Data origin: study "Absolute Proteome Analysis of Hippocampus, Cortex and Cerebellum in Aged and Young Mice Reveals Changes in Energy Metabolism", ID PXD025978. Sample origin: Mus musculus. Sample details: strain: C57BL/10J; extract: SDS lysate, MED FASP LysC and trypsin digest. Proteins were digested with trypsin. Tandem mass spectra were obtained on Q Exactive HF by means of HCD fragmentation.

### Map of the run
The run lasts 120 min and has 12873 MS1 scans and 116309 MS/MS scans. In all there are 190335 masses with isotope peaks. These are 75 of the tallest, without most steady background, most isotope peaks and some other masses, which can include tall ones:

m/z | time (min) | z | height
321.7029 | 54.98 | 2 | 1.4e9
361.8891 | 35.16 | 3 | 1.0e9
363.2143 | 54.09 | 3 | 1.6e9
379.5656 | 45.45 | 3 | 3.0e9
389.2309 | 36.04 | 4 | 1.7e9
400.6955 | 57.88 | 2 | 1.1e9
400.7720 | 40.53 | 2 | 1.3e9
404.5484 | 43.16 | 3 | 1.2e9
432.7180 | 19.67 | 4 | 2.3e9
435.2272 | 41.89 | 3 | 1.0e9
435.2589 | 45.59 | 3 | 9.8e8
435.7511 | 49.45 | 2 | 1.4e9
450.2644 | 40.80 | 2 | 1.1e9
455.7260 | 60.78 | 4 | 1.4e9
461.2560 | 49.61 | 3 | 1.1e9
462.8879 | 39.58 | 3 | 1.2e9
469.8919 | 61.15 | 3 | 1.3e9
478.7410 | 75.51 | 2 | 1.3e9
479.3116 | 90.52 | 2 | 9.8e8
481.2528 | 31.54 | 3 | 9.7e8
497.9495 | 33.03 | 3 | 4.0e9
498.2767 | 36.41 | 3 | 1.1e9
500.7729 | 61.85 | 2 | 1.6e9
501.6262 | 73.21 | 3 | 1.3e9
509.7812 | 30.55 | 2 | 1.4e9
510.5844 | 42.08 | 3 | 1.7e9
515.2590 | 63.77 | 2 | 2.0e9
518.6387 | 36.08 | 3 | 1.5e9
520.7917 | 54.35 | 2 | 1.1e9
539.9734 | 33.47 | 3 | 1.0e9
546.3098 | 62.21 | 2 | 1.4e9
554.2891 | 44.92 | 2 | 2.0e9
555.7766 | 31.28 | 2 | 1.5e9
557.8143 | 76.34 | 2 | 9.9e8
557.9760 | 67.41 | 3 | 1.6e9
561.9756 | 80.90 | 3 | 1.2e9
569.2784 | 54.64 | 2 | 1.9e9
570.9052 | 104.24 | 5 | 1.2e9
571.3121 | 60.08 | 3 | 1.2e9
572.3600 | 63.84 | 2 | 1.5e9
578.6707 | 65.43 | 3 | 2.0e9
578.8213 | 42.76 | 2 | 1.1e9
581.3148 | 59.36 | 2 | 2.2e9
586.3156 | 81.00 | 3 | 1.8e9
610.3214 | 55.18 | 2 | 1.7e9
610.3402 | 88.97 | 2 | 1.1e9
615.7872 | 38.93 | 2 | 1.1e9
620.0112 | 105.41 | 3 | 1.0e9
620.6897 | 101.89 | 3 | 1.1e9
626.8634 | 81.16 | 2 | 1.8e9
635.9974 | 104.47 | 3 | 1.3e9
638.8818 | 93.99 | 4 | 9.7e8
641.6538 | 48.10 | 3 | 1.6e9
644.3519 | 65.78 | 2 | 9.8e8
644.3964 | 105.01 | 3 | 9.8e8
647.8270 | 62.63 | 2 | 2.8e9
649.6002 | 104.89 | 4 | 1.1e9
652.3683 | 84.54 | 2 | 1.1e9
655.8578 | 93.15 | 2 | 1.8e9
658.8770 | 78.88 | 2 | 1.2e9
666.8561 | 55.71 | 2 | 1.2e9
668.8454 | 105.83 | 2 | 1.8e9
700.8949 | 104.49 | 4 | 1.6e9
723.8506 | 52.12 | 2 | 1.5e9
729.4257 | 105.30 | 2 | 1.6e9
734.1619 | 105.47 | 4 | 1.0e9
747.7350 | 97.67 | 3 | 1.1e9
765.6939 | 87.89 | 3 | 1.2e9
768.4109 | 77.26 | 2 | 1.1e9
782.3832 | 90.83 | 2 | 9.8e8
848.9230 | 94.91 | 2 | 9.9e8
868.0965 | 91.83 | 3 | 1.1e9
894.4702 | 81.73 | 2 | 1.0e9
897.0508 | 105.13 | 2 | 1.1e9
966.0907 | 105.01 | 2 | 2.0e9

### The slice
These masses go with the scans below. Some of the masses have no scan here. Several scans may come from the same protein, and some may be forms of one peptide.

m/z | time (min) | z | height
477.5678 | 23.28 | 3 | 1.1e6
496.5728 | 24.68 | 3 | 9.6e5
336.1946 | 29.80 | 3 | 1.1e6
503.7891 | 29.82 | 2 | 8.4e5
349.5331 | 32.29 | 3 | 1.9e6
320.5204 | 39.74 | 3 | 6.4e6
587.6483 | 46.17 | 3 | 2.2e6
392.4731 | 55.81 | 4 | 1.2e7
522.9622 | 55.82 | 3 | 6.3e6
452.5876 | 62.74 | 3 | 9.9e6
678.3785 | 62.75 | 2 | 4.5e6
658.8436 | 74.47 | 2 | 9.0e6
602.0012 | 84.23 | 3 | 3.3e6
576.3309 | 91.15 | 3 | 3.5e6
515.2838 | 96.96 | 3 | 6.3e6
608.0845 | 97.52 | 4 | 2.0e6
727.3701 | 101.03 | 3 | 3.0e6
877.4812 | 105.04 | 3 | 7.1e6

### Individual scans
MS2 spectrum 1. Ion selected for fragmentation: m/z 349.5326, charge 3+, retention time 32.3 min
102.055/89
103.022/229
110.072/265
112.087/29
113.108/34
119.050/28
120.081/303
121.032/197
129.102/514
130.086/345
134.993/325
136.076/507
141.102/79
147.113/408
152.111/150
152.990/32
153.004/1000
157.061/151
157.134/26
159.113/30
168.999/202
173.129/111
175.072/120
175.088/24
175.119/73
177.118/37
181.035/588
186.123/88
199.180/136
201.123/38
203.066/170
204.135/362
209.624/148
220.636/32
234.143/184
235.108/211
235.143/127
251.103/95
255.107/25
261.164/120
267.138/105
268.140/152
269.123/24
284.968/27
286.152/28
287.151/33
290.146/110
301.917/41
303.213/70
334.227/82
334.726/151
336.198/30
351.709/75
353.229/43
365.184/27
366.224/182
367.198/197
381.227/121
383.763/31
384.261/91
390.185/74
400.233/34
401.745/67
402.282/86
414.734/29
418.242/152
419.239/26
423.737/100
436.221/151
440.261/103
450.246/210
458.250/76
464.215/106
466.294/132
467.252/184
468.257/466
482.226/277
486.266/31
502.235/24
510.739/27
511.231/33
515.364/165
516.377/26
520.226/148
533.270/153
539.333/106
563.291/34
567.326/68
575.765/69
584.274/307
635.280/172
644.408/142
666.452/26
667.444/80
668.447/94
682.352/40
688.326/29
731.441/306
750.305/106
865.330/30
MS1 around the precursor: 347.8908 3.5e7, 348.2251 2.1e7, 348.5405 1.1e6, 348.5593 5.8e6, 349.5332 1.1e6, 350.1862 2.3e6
Sequence: LSDSEIRVK
Confidence: almost certain, 99%
From: Metal transporter CNNM1 (Cnnm1, Q0GA42)
Ion assignments: imm E 102.055; imm R-NH3 112.087; y1-H2O 129.102; y1-NH3 130.086; y1 147.113; a2 173.129; b2 201.123; y6²⁺ 366.224; y3 402.282; y7-H2O²⁺ 414.734; y7²⁺ 423.737; y8-H2O²⁺ 458.250; y8²⁺ 467.252; y4 515.364; y5 644.408; y6 731.441

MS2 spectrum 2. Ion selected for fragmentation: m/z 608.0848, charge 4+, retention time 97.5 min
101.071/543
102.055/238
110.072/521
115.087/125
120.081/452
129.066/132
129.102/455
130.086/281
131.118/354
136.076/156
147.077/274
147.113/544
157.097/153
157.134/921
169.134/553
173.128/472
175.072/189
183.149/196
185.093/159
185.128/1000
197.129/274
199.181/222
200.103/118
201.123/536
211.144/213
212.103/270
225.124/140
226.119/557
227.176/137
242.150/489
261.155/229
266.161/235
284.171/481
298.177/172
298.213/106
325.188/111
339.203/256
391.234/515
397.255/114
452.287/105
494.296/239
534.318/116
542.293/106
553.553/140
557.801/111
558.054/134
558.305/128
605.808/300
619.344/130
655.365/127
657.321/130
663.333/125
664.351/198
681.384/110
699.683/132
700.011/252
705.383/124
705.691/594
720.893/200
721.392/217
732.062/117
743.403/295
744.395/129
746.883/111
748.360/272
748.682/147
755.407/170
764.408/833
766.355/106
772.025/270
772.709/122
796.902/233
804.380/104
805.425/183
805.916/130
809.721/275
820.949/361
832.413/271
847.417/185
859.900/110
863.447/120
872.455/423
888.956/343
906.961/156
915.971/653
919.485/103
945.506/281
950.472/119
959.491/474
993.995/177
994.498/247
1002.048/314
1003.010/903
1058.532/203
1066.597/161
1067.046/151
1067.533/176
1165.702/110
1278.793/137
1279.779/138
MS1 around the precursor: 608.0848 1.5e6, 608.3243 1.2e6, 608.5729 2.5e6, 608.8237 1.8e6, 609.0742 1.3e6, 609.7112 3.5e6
Sequence: ISPQLLLATHRFMATEVEPFK at M+1
Confidence: almost certain, 98%
From: Metal transporter CNNM1 (Cnnm1, Q0GA42)
Ion assignments: imm Q 101.071; imm E 102.055; imm H 110.072; imm F 120.081; y1-H2O 129.102; y1-NH3 130.086; y1 147.113; a2 173.128; b2 201.123; b3 298.177; internal LLA 298.213; internal PQL 339.203; y3 391.234; internal PQLL 452.287; y19⁴⁺ 557.801; y19⁴⁺ 13C 558.054; y19⁴⁺ 13C2 558.305; y5 619.344; y19³⁺ 743.403; y13²⁺ 796.902; y14²⁺ 832.413; y15²⁺ 888.956; y16²⁺ 945.506; y17²⁺ 1002.048

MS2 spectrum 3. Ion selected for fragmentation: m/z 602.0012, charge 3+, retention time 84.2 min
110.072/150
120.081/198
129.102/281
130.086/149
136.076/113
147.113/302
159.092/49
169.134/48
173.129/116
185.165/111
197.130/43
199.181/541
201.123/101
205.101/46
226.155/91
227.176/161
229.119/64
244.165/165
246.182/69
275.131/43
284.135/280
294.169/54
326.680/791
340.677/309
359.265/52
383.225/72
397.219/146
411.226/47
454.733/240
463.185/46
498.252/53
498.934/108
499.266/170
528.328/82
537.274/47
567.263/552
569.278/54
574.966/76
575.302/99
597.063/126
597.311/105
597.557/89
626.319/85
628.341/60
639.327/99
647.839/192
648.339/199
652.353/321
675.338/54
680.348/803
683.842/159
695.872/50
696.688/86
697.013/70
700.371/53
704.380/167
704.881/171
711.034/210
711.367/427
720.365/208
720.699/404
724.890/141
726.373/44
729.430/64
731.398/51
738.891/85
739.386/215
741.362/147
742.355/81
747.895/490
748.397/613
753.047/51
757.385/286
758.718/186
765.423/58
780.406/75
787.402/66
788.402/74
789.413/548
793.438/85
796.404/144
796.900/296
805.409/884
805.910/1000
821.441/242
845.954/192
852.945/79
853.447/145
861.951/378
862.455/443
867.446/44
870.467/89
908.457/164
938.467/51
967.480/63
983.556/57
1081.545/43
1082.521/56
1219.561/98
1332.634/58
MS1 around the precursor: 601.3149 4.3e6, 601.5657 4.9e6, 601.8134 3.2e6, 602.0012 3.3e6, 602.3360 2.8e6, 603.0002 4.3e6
Sequence: LLETLRAADPYSDLVK
Confidence: highly likely, 90%
From: Metal transporter CNNM1 (Cnnm1, Q0GA42)
Ion assignments: y1-H2O 129.102; y1-NH3 130.086; imm Y 136.076; y1 147.113; a2 199.181; b2 227.176; y2 246.182; y3 359.265; y7²⁺ 411.226; y13²⁺ 724.890; y14-H2O²⁺ 780.406; y14²⁺ 789.413; y7 821.441; y15²⁺ 845.954; b9 983.556

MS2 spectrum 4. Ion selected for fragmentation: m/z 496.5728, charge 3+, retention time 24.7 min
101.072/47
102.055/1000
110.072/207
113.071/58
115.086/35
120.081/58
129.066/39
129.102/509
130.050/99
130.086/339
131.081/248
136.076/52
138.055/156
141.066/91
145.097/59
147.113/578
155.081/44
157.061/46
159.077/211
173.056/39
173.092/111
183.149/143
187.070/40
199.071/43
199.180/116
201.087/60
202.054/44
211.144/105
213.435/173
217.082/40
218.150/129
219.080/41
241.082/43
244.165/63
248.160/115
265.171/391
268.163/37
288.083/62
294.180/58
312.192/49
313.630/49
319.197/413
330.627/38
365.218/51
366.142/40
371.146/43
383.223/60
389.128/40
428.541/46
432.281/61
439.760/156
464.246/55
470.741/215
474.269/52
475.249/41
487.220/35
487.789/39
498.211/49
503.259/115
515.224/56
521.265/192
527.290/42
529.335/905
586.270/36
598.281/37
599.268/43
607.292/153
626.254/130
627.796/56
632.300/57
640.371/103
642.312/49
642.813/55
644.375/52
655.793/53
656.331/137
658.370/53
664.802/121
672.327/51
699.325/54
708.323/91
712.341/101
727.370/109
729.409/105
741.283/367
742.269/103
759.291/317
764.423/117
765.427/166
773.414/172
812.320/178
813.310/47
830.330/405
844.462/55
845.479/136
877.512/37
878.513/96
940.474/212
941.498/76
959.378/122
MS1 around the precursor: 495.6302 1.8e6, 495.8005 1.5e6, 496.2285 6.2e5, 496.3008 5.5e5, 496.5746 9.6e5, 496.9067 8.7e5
Sequence: EDRNEDAEPITAK
Confidence: almost certain, 99%
From: Protein enabled homolog (Enah, Q03173)
Ion assignments: a1 102.055; y1-H2O 129.102; y1-NH3 130.086; internal TA-CO 145.097; y1 147.113; internal TA-H2O 155.081; internal DA-CO 159.077; internal TA 173.092; internal PI-CO 183.149; internal DA 187.070; internal AE 201.087; internal PI 211.144; a2 217.082; y2 218.150; y5²⁺ 265.171; internal PIT-H2O 294.180; internal PIT 312.192; b5-H2O²⁺ 313.630; y3 319.197; y7²⁺ 365.218; b6-H2O²⁺ 371.146; y4 432.281; b4 515.224; y5 529.335; b5-H2O 626.254; y6-H2O 640.371; y6 658.370; y7 729.409; b6-H2O 741.283; b6-NH3 742.269; b6 759.291; b7-H2O 812.320; b7-NH3 813.310; b7 830.330; b8 959.378

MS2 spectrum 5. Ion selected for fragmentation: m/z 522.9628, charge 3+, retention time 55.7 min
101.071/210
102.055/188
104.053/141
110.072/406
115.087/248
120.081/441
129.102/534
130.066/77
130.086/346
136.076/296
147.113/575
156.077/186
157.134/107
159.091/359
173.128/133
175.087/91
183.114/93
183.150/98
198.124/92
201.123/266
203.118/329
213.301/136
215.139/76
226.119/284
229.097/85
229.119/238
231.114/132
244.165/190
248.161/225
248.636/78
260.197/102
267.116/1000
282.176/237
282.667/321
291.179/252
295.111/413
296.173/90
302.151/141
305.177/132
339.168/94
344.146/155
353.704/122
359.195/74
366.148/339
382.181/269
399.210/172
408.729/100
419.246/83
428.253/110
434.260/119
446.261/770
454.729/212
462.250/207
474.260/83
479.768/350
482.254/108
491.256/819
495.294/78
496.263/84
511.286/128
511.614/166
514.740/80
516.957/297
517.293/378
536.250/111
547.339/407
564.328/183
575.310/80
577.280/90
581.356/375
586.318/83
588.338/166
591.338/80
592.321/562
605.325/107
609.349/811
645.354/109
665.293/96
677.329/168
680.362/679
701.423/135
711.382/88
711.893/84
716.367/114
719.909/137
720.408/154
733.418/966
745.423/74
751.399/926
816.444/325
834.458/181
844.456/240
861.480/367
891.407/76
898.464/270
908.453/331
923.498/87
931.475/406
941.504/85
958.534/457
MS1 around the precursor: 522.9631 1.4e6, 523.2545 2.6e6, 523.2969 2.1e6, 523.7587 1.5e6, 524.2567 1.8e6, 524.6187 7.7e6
Sequence: QNRPIPQWIRMK
Confidence: almost certain, 99%
From: Large ribosomal subunit protein eL39 (Rpl39, P62892)
Ion assignments: a1 101.071; imm M 104.053; y1-H2O 129.102; y1-NH3 130.086; y1 147.113; imm W 159.091; b4²⁺ 248.636; b5-H2O²⁺ 296.173; b5²⁺ 305.177; b6²⁺ 353.704; b3-NH3 382.181; b3 399.210; b7-H2O²⁺ 408.729; y3 434.260; y7²⁺ 479.768; b4 496.263; prec-H2O³⁺ 516.957; prec-H2O³⁺ 13C 517.293; y4 547.339; a5 581.356; b5-H2O 591.338; b5-NH3 592.321; b5 609.349; y11²⁺ 719.909; y11²⁺ 13C 720.408; y5 733.418; b7-H2O 816.444; b7 834.458; y6-NH3 844.456; y6 861.480; y7-NH3 941.504; y7 958.534
Further peaks fit a co-eluting peptide: M[Oxidation]FASFPTTK [z=2] - y2 248.161; b2 295.111; b3 366.148; y4 446.261; y6 680.362; y7 751.399; y8 898.464

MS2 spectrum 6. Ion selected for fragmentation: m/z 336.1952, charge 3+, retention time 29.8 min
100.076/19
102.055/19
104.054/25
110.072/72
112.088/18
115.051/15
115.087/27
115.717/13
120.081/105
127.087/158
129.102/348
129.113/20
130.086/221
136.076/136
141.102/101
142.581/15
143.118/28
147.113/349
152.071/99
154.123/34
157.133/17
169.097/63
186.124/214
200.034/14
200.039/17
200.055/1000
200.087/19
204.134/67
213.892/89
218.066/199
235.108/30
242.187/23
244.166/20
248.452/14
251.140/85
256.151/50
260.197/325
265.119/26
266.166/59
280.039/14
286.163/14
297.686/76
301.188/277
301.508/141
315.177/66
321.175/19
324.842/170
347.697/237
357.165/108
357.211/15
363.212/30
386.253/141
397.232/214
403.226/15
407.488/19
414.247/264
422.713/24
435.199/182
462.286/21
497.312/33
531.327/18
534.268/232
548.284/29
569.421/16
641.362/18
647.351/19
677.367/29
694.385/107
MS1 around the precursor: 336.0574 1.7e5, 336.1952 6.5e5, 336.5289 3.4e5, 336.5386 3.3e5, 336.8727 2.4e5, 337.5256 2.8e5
Sequence: NVVYRDLK
Confidence: almost certain, 99%
From: RAC-alpha serine/threonine-protein kinase (Akt1, P31750)
Ion assignments: imm R-NH3 112.088; y1-H2O 129.102; imm R 129.113; y1-NH3 130.086; imm Y 136.076; y1 147.113; a2 186.124; y2-H2O 242.187; y2 260.197; y4²⁺ 266.166; y5²⁺ 347.697; y3-H2O 357.211; y6²⁺ 397.232; internal YRD 435.199; y4 531.327; internal VYRD 534.268; internal YRDL 548.284; y5-NH3 677.367; y5 694.385

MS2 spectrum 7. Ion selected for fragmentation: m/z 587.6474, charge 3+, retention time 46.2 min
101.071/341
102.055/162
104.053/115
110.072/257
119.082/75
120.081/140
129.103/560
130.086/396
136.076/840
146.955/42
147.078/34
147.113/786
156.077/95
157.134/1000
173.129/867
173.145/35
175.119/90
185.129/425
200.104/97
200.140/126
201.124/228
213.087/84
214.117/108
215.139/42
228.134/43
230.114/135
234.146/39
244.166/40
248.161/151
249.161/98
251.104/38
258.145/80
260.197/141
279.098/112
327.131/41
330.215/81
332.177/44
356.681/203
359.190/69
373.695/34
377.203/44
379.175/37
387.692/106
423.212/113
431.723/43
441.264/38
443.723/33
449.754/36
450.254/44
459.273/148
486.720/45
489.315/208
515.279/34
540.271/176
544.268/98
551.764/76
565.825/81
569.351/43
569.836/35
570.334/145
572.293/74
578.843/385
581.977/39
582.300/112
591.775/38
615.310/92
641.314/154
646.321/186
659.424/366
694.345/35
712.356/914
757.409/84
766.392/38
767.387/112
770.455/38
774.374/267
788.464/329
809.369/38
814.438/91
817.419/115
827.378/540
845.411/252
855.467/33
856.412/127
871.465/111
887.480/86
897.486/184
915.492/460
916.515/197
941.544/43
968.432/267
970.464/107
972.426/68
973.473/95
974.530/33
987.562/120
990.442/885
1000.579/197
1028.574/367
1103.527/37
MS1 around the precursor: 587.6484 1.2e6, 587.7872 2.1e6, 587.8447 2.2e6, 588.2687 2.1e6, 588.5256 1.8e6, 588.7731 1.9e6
Sequence: NIRMMQAQEAVSRVK
Confidence: almost certain, 99%
From: Amyloid-beta A4 precursor protein-binding family A member 2 (Apba2, P98084)
Ion assignments: imm Q 101.071; imm E 102.055; imm M 104.053; y1-H2O 129.103; y1-NH3 130.086; y1 147.113; a2 200.140; b2 228.134; b4²⁺ 258.145; y6²⁺ 330.215; b6-NH3²⁺ 379.175; b6²⁺ 387.692; b7²⁺ 423.212; y8-H2O²⁺ 449.754; y8-NH3²⁺ 450.254; y4 489.315; b4 515.279; b9²⁺ 551.764; prec-NH3³⁺ 581.977; y11-NH3²⁺ 615.310; b5 646.321; y6 659.424; y7-H2O 770.455; b6 774.374; y7 788.464; a7 817.419; b7 845.411; y8 916.515; b8 973.473; y9 987.562

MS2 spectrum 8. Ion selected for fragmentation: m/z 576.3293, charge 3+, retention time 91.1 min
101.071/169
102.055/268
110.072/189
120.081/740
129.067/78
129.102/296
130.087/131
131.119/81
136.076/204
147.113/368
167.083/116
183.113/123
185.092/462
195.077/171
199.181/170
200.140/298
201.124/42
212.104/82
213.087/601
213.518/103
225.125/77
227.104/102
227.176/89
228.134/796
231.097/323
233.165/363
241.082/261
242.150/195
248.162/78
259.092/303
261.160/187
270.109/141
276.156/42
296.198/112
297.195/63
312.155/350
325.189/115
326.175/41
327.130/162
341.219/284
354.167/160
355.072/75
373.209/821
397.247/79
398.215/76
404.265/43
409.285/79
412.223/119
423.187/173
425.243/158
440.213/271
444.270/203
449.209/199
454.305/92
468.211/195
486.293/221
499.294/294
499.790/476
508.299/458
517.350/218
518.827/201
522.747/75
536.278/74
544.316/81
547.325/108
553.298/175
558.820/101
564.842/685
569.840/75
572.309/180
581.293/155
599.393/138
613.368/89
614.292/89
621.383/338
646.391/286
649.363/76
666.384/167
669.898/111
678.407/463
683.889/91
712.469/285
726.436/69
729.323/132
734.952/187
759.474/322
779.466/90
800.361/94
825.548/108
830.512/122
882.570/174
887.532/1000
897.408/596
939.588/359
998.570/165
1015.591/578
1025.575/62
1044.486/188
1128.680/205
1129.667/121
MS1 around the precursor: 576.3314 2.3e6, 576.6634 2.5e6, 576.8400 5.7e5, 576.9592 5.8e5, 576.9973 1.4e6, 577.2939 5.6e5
Sequence: EELNIIQGALELRTK
Confidence: almost certain, 99%
From: Metal transporter CNNM1 (Cnnm1, Q0GA42) (or a close relative)
Ion assignments: imm Q 101.071; a1 102.055; y1-H2O 129.102; y1-NH3 130.087; y1 147.113; a2 231.097; b2-H2O 241.082; internal GAL 242.150; y2 248.162; b2 259.092; internal LNI 341.219; b3-H2O 354.167; y3 404.265; y8²⁺ 444.270; internal LNII 454.305; b4-H2O 468.211; y9-H2O²⁺ 499.294; y9-NH3²⁺ 499.790; y9²⁺ 508.299; y4 517.350; y10²⁺ 564.842; b5-H2O 581.293; y11²⁺ 621.383; y5 646.391; y12-NH3²⁺ 669.898; y12²⁺ 678.407; y13-NH3²⁺ 726.436; y13²⁺ 734.952; y6 759.474; y7 830.512; y8 887.532; y9-NH3 998.570; y9 1015.591; y10 1128.680

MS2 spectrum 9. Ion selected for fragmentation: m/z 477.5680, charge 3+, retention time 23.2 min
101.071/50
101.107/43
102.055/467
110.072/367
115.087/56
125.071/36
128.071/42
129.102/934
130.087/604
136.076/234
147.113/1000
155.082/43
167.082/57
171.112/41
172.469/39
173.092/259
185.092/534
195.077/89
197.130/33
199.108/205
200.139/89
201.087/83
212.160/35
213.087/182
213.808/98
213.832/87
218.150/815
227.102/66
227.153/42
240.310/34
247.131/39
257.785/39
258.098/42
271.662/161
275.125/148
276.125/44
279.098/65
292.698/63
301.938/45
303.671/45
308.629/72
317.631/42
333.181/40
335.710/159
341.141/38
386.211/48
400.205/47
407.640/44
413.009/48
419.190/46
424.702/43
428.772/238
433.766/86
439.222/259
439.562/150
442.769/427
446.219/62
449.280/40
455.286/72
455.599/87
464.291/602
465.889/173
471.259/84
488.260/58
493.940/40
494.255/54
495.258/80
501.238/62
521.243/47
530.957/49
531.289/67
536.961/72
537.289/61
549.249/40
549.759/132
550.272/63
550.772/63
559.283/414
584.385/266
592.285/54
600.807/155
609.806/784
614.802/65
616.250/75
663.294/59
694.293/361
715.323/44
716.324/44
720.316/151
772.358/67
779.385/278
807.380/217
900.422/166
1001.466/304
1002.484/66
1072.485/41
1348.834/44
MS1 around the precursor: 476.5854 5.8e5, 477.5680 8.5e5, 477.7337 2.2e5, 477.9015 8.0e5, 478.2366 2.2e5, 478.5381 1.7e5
Sequence: DPTQRLGGGSEDAK
Confidence: almost certain, 99%
From: RAC-alpha serine/threonine-protein kinase (Akt1, P31750)
Ion assignments: imm Q 101.071; imm K 101.107; imm E 102.055; y1-H2O 129.102; y1-NH3 130.087; y1 147.113; a2 185.092; b2-H2O 195.077; y2-H2O 200.139; b2 213.087; y2 218.150; y3 333.181; y13³⁺ 439.222; y10²⁺ 495.258; y5 549.249; b11²⁺ 549.759; y11-H2O²⁺ 550.272; y11-NH3²⁺ 550.772; y11²⁺ 559.283; y12-H2O²⁺ 600.807; y12²⁺ 609.806; y7 663.294; y8 720.316

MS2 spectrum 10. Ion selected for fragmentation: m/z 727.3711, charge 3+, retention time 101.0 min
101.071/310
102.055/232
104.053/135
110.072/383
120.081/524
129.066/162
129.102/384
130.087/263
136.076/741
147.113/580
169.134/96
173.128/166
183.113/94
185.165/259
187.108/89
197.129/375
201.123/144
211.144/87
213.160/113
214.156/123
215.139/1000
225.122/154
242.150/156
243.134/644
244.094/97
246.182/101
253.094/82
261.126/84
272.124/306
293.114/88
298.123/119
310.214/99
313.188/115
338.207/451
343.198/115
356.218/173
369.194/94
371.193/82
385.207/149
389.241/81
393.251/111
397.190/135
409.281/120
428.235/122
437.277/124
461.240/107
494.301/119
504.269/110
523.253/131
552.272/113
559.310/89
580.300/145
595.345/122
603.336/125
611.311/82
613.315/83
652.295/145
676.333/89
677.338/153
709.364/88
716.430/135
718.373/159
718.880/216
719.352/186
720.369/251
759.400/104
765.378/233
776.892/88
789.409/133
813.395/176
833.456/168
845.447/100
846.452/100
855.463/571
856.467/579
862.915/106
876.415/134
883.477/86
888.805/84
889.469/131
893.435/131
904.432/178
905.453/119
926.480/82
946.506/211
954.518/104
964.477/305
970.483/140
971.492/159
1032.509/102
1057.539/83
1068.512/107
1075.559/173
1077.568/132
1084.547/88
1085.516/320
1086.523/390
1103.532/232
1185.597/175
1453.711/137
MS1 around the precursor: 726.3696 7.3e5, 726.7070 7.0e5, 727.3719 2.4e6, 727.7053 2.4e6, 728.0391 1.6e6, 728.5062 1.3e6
Sequence: MIRGMSIDQALAQLEFNDK
Confidence: almost certain, 99%
From: Large ribosomal subunit protein uL22m (Mrpl22, Q8BU88)
Ion assignments: imm Q 101.071; imm E 102.055; imm M 104.053; imm F 120.081; y1-H2O 129.102; y1-NH3 130.087; y1 147.113; b3²⁺ 201.123; internal QAL 313.188; internal QLE 371.193; y4 523.253; b10²⁺ 552.272; y5 652.295; b6 676.333; y6 765.378; b7 789.409; y7-NH3 876.415; y7 893.435; b8 904.432; y8 964.477; b9 1032.509; y9 1077.568; b10-H2O 1085.516; b10-NH3 1086.523; b10 1103.532

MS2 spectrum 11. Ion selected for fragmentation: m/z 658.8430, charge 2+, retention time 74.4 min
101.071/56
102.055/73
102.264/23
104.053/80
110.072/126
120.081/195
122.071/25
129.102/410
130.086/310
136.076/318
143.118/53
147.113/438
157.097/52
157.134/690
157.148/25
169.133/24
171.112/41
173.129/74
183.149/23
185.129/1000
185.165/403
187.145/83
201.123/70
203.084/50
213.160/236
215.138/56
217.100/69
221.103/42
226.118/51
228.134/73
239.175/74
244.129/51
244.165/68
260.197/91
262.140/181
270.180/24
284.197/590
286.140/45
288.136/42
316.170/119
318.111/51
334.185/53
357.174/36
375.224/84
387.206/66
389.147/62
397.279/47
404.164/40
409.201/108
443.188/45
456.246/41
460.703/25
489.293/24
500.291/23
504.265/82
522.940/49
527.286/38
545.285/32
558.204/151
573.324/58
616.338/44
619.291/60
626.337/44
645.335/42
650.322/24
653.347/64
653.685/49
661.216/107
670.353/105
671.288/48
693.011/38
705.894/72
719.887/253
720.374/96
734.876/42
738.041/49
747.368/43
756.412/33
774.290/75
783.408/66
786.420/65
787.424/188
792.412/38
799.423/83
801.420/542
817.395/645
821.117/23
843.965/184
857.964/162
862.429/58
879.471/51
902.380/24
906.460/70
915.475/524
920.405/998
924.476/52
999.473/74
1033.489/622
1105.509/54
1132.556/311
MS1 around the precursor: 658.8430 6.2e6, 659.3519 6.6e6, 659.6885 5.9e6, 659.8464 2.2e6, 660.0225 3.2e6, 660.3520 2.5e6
Sequence: AIVICPTDEDLK
Confidence: almost certain, 99%
From: Heterogeneous nuclear ribonucleoprotein U-like protein 1 (Hnrnpul1, Q8VDM6)
Ion assignments: imm E 102.055; y1-H2O 129.102; y1-NH3 130.086; y1 147.113; a2 157.134; b2 185.129; internal IV-CO 185.165; internal IV 213.160; internal IC 217.100; y2 260.197; b3 284.197; internal VIC 316.170; y3 375.224; b4 397.279; y7²⁺ 409.201; y8²⁺ 460.703; b5 500.291; y4 504.265; internal PTDED 558.204; y5 619.291; internal PTDEDL 671.288; y7 817.395; y8 920.405; y9 1033.489; y10 1132.556

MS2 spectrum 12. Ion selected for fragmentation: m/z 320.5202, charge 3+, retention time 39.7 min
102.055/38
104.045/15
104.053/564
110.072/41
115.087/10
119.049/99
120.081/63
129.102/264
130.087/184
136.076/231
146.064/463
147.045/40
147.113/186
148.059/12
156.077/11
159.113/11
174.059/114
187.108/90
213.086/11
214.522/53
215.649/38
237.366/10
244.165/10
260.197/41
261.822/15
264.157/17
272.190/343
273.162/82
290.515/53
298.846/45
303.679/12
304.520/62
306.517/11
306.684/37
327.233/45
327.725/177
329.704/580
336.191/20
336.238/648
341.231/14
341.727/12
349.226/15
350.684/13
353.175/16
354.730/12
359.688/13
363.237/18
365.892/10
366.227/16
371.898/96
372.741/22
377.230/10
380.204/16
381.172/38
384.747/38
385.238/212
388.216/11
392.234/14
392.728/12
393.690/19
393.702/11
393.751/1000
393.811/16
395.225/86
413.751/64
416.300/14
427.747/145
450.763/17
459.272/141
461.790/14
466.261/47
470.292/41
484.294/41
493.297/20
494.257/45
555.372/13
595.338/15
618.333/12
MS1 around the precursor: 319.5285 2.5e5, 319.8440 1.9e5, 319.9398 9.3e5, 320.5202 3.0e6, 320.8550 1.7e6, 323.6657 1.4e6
Sequence: [Acetyl]-MDVRRLK
Confidence: more likely than not, 80%
From: Heterogeneous nuclear ribonucleoprotein U-like protein 1 (Hnrnpul1, Q8VDM6), if the peptide is right
Ion assignments: imm M 104.053; y1-H2O 129.102; y1-NH3 130.087; a1 146.064; y1 147.113; b1 174.059; y2 260.197; y5-NH3²⁺ 327.725; y5²⁺ 336.238; b5²⁺ 350.684; y6-H2O²⁺ 384.747; y6-NH3²⁺ 385.238; y6²⁺ 393.751; y3 416.300; y4-NH3 555.372

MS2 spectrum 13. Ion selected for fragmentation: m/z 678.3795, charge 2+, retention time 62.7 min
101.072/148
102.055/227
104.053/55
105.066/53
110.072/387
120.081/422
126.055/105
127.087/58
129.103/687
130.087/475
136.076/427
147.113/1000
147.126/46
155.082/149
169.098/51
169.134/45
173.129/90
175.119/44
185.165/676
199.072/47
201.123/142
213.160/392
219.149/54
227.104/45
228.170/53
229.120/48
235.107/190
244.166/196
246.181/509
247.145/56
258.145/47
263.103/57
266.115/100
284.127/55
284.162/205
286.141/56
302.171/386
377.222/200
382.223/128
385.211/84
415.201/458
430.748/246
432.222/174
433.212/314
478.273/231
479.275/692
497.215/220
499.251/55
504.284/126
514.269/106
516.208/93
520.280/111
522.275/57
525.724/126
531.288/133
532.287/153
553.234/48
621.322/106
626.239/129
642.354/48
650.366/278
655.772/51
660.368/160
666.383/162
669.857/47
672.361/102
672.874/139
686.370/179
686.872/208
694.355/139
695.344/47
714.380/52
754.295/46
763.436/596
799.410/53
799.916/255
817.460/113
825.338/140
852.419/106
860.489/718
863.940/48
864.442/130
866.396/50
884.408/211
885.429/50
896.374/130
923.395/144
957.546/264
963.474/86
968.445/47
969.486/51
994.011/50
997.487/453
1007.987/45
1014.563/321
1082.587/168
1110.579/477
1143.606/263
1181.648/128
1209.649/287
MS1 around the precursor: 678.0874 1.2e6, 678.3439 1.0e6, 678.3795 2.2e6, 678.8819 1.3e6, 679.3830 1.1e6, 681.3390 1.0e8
Sequence: LVEGPPPPPEVPK
Confidence: highly likely, 90%
From: Large ribosomal subunit protein uL22m (Mrpl22, Q8BU88)
Ion assignments: imm E 102.055; y1-H2O 129.103; y1-NH3 130.087; y1 147.113; a2 185.165; b2 213.160; y2 244.166; internal VEG 286.141; y7²⁺ 382.223; y8²⁺ 430.748; y9²⁺ 479.275; internal PPPEV 520.280; y6 666.383; y7 763.436; y8 860.489; y9 957.546; y10 1014.563; y11 1143.606; b12 1209.649

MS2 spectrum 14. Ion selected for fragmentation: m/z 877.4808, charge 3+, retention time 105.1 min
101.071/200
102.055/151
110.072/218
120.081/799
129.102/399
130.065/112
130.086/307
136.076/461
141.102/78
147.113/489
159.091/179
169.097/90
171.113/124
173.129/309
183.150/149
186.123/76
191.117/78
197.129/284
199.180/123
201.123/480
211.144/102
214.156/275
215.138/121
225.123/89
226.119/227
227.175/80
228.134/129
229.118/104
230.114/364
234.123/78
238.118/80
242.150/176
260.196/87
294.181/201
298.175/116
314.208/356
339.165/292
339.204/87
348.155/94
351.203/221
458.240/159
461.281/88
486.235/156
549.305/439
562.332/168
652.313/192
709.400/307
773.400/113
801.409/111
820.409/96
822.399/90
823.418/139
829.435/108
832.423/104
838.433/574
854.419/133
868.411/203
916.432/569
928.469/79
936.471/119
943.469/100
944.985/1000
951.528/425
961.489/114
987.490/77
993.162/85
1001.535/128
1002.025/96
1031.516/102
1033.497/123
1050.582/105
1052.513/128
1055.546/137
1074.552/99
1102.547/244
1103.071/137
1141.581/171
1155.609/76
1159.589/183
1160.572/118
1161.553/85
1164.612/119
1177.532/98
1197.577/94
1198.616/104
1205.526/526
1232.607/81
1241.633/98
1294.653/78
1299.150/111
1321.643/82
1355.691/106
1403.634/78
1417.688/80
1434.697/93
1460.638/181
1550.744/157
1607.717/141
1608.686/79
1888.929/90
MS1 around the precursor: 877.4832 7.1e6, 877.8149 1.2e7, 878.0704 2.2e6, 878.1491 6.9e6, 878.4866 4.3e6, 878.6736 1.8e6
Sequence: SLLLTTIPQIGSMEWSETLRNLK
Confidence: highly likely, 90%
From: S-methyl-5'-thioadenosine phosphorylase (Mtap, Q9CQ65)
Ion assignments: imm Q 101.071; imm E 102.055; y1-H2O 129.102; y1-NH3 130.086; y1 147.113; imm W 159.091; a2 173.129; b2 201.123; y2 260.196; b3 314.208; internal IPQ 339.204; y14-H2O²⁺ 823.418; y14²⁺ 832.423; y16-NH3²⁺ 936.471; y16²⁺ 944.985; y17²⁺ 1001.535; y13 1550.744; y16 1888.929

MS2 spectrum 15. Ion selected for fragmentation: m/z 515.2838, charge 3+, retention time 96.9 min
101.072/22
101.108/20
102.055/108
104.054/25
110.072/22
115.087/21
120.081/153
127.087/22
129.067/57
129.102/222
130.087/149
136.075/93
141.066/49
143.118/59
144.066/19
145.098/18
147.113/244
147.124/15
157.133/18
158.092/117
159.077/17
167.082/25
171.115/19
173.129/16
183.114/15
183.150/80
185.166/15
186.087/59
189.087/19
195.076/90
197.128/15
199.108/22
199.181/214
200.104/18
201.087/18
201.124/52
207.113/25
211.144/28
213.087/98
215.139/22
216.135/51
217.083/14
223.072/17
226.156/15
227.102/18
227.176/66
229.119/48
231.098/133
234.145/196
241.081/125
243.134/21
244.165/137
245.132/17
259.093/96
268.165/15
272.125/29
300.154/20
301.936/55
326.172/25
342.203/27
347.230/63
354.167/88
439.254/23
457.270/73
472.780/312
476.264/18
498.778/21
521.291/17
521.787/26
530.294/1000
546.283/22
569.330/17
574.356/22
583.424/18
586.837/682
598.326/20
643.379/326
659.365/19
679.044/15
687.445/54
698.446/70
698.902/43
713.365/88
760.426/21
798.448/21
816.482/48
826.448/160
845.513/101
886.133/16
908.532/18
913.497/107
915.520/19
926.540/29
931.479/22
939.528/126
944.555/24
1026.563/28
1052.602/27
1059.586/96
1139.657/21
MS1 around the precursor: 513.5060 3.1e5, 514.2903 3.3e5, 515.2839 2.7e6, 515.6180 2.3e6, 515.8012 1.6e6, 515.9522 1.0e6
Sequence: EELIDAIRQELSK
Confidence: almost certain, 99%
From: Protein enabled homolog (Enah, Q03173)
Ion assignments: imm Q 101.072; imm K 101.108; a1 102.055; y1-H2O 129.102; y1-NH3 130.087; y1 147.113; internal LS-CO 173.129; internal LS-H2O 183.114; internal LI-CO 199.181; internal LS 201.124; internal EL-CO 215.139; y2-H2O 216.135; internal LI 227.176; internal ID 229.119; a2 231.098; y2 234.145; b2-H2O 241.081; internal EL 243.134; b2 259.093; internal IDA 300.154; internal LID 342.203; y3 347.230; b3-H2O 354.167; y8²⁺ 472.780; y9-H2O²⁺ 521.291; y9-NH3²⁺ 521.787; y9²⁺ 530.294; y10²⁺ 586.837; y11²⁺ 643.379; y12-H2O²⁺ 698.902; y6 760.426; y8-H2O 926.540; y8 944.555; y9 1059.586

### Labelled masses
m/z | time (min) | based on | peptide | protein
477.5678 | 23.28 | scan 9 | DPTQRLGGGSEDAK | Akt1
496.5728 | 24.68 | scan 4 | EDRNEDAEPITAK | Enah
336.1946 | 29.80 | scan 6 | NVVYRDLK | Akt1
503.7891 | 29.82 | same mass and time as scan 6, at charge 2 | NVVYRDLK | Akt1
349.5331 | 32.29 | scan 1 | LSDSEIRVK | Cnnm1
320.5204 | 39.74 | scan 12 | [Acetyl]-MDVRRLK (uncertain) | Hnrnpul1, if the peptide is right
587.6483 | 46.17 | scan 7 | NIRMMQAQEAVSRVK | Apba2
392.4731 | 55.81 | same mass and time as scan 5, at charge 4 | QNRPIPQWIRMK | Rpl39
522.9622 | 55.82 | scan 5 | QNRPIPQWIRMK | Rpl39
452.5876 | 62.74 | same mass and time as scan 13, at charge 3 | LVEGPPPPPEVPK | Mrpl22
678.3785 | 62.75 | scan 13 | LVEGPPPPPEVPK | Mrpl22
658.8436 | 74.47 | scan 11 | AIVICPTDEDLK | Hnrnpul1
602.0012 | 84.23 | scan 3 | LLETLRAADPYSDLVK | Cnnm1
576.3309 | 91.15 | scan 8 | EELNIIQGALELRTK | Cnnm1 (or a close relative)
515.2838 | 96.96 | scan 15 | EELIDAIRQELSK | Enah
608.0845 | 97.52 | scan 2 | ISPQLLLATHRFMATEVEPFK at M+1 | Cnnm1
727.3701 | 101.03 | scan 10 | MIRGMSIDQALAQLEFNDK | Mrpl22
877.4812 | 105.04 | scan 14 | SLLLTTIPQIGSMEWSETLRNLK | Mtap

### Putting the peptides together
- Scans 1, 2, 3 and 8: 4 peptides of Metal transporter CNNM1 (Cnnm1, Q0GA42). These scans cover residues 397-427 and 596-625 of its 951 residues. 1 of the peptides could also come from a close relative.
- Scans 4 and 15: 2 peptides of Protein enabled homolog (Enah, Q03173). These scans cover residues 703-715 and 786-798 of its 802 residues.
- Scans 6 and 9: 2 peptides of RAC-alpha serine/threonine-protein kinase (Akt1, P31750). These scans cover residues 269-276 and 387-400 of its 480 residues.
- Scans 10 and 13: 2 peptides of Large ribosomal subunit protein uL22m (Mrpl22, Q8BU88). These scans cover residues 87-105 and 172-184 of its 206 residues.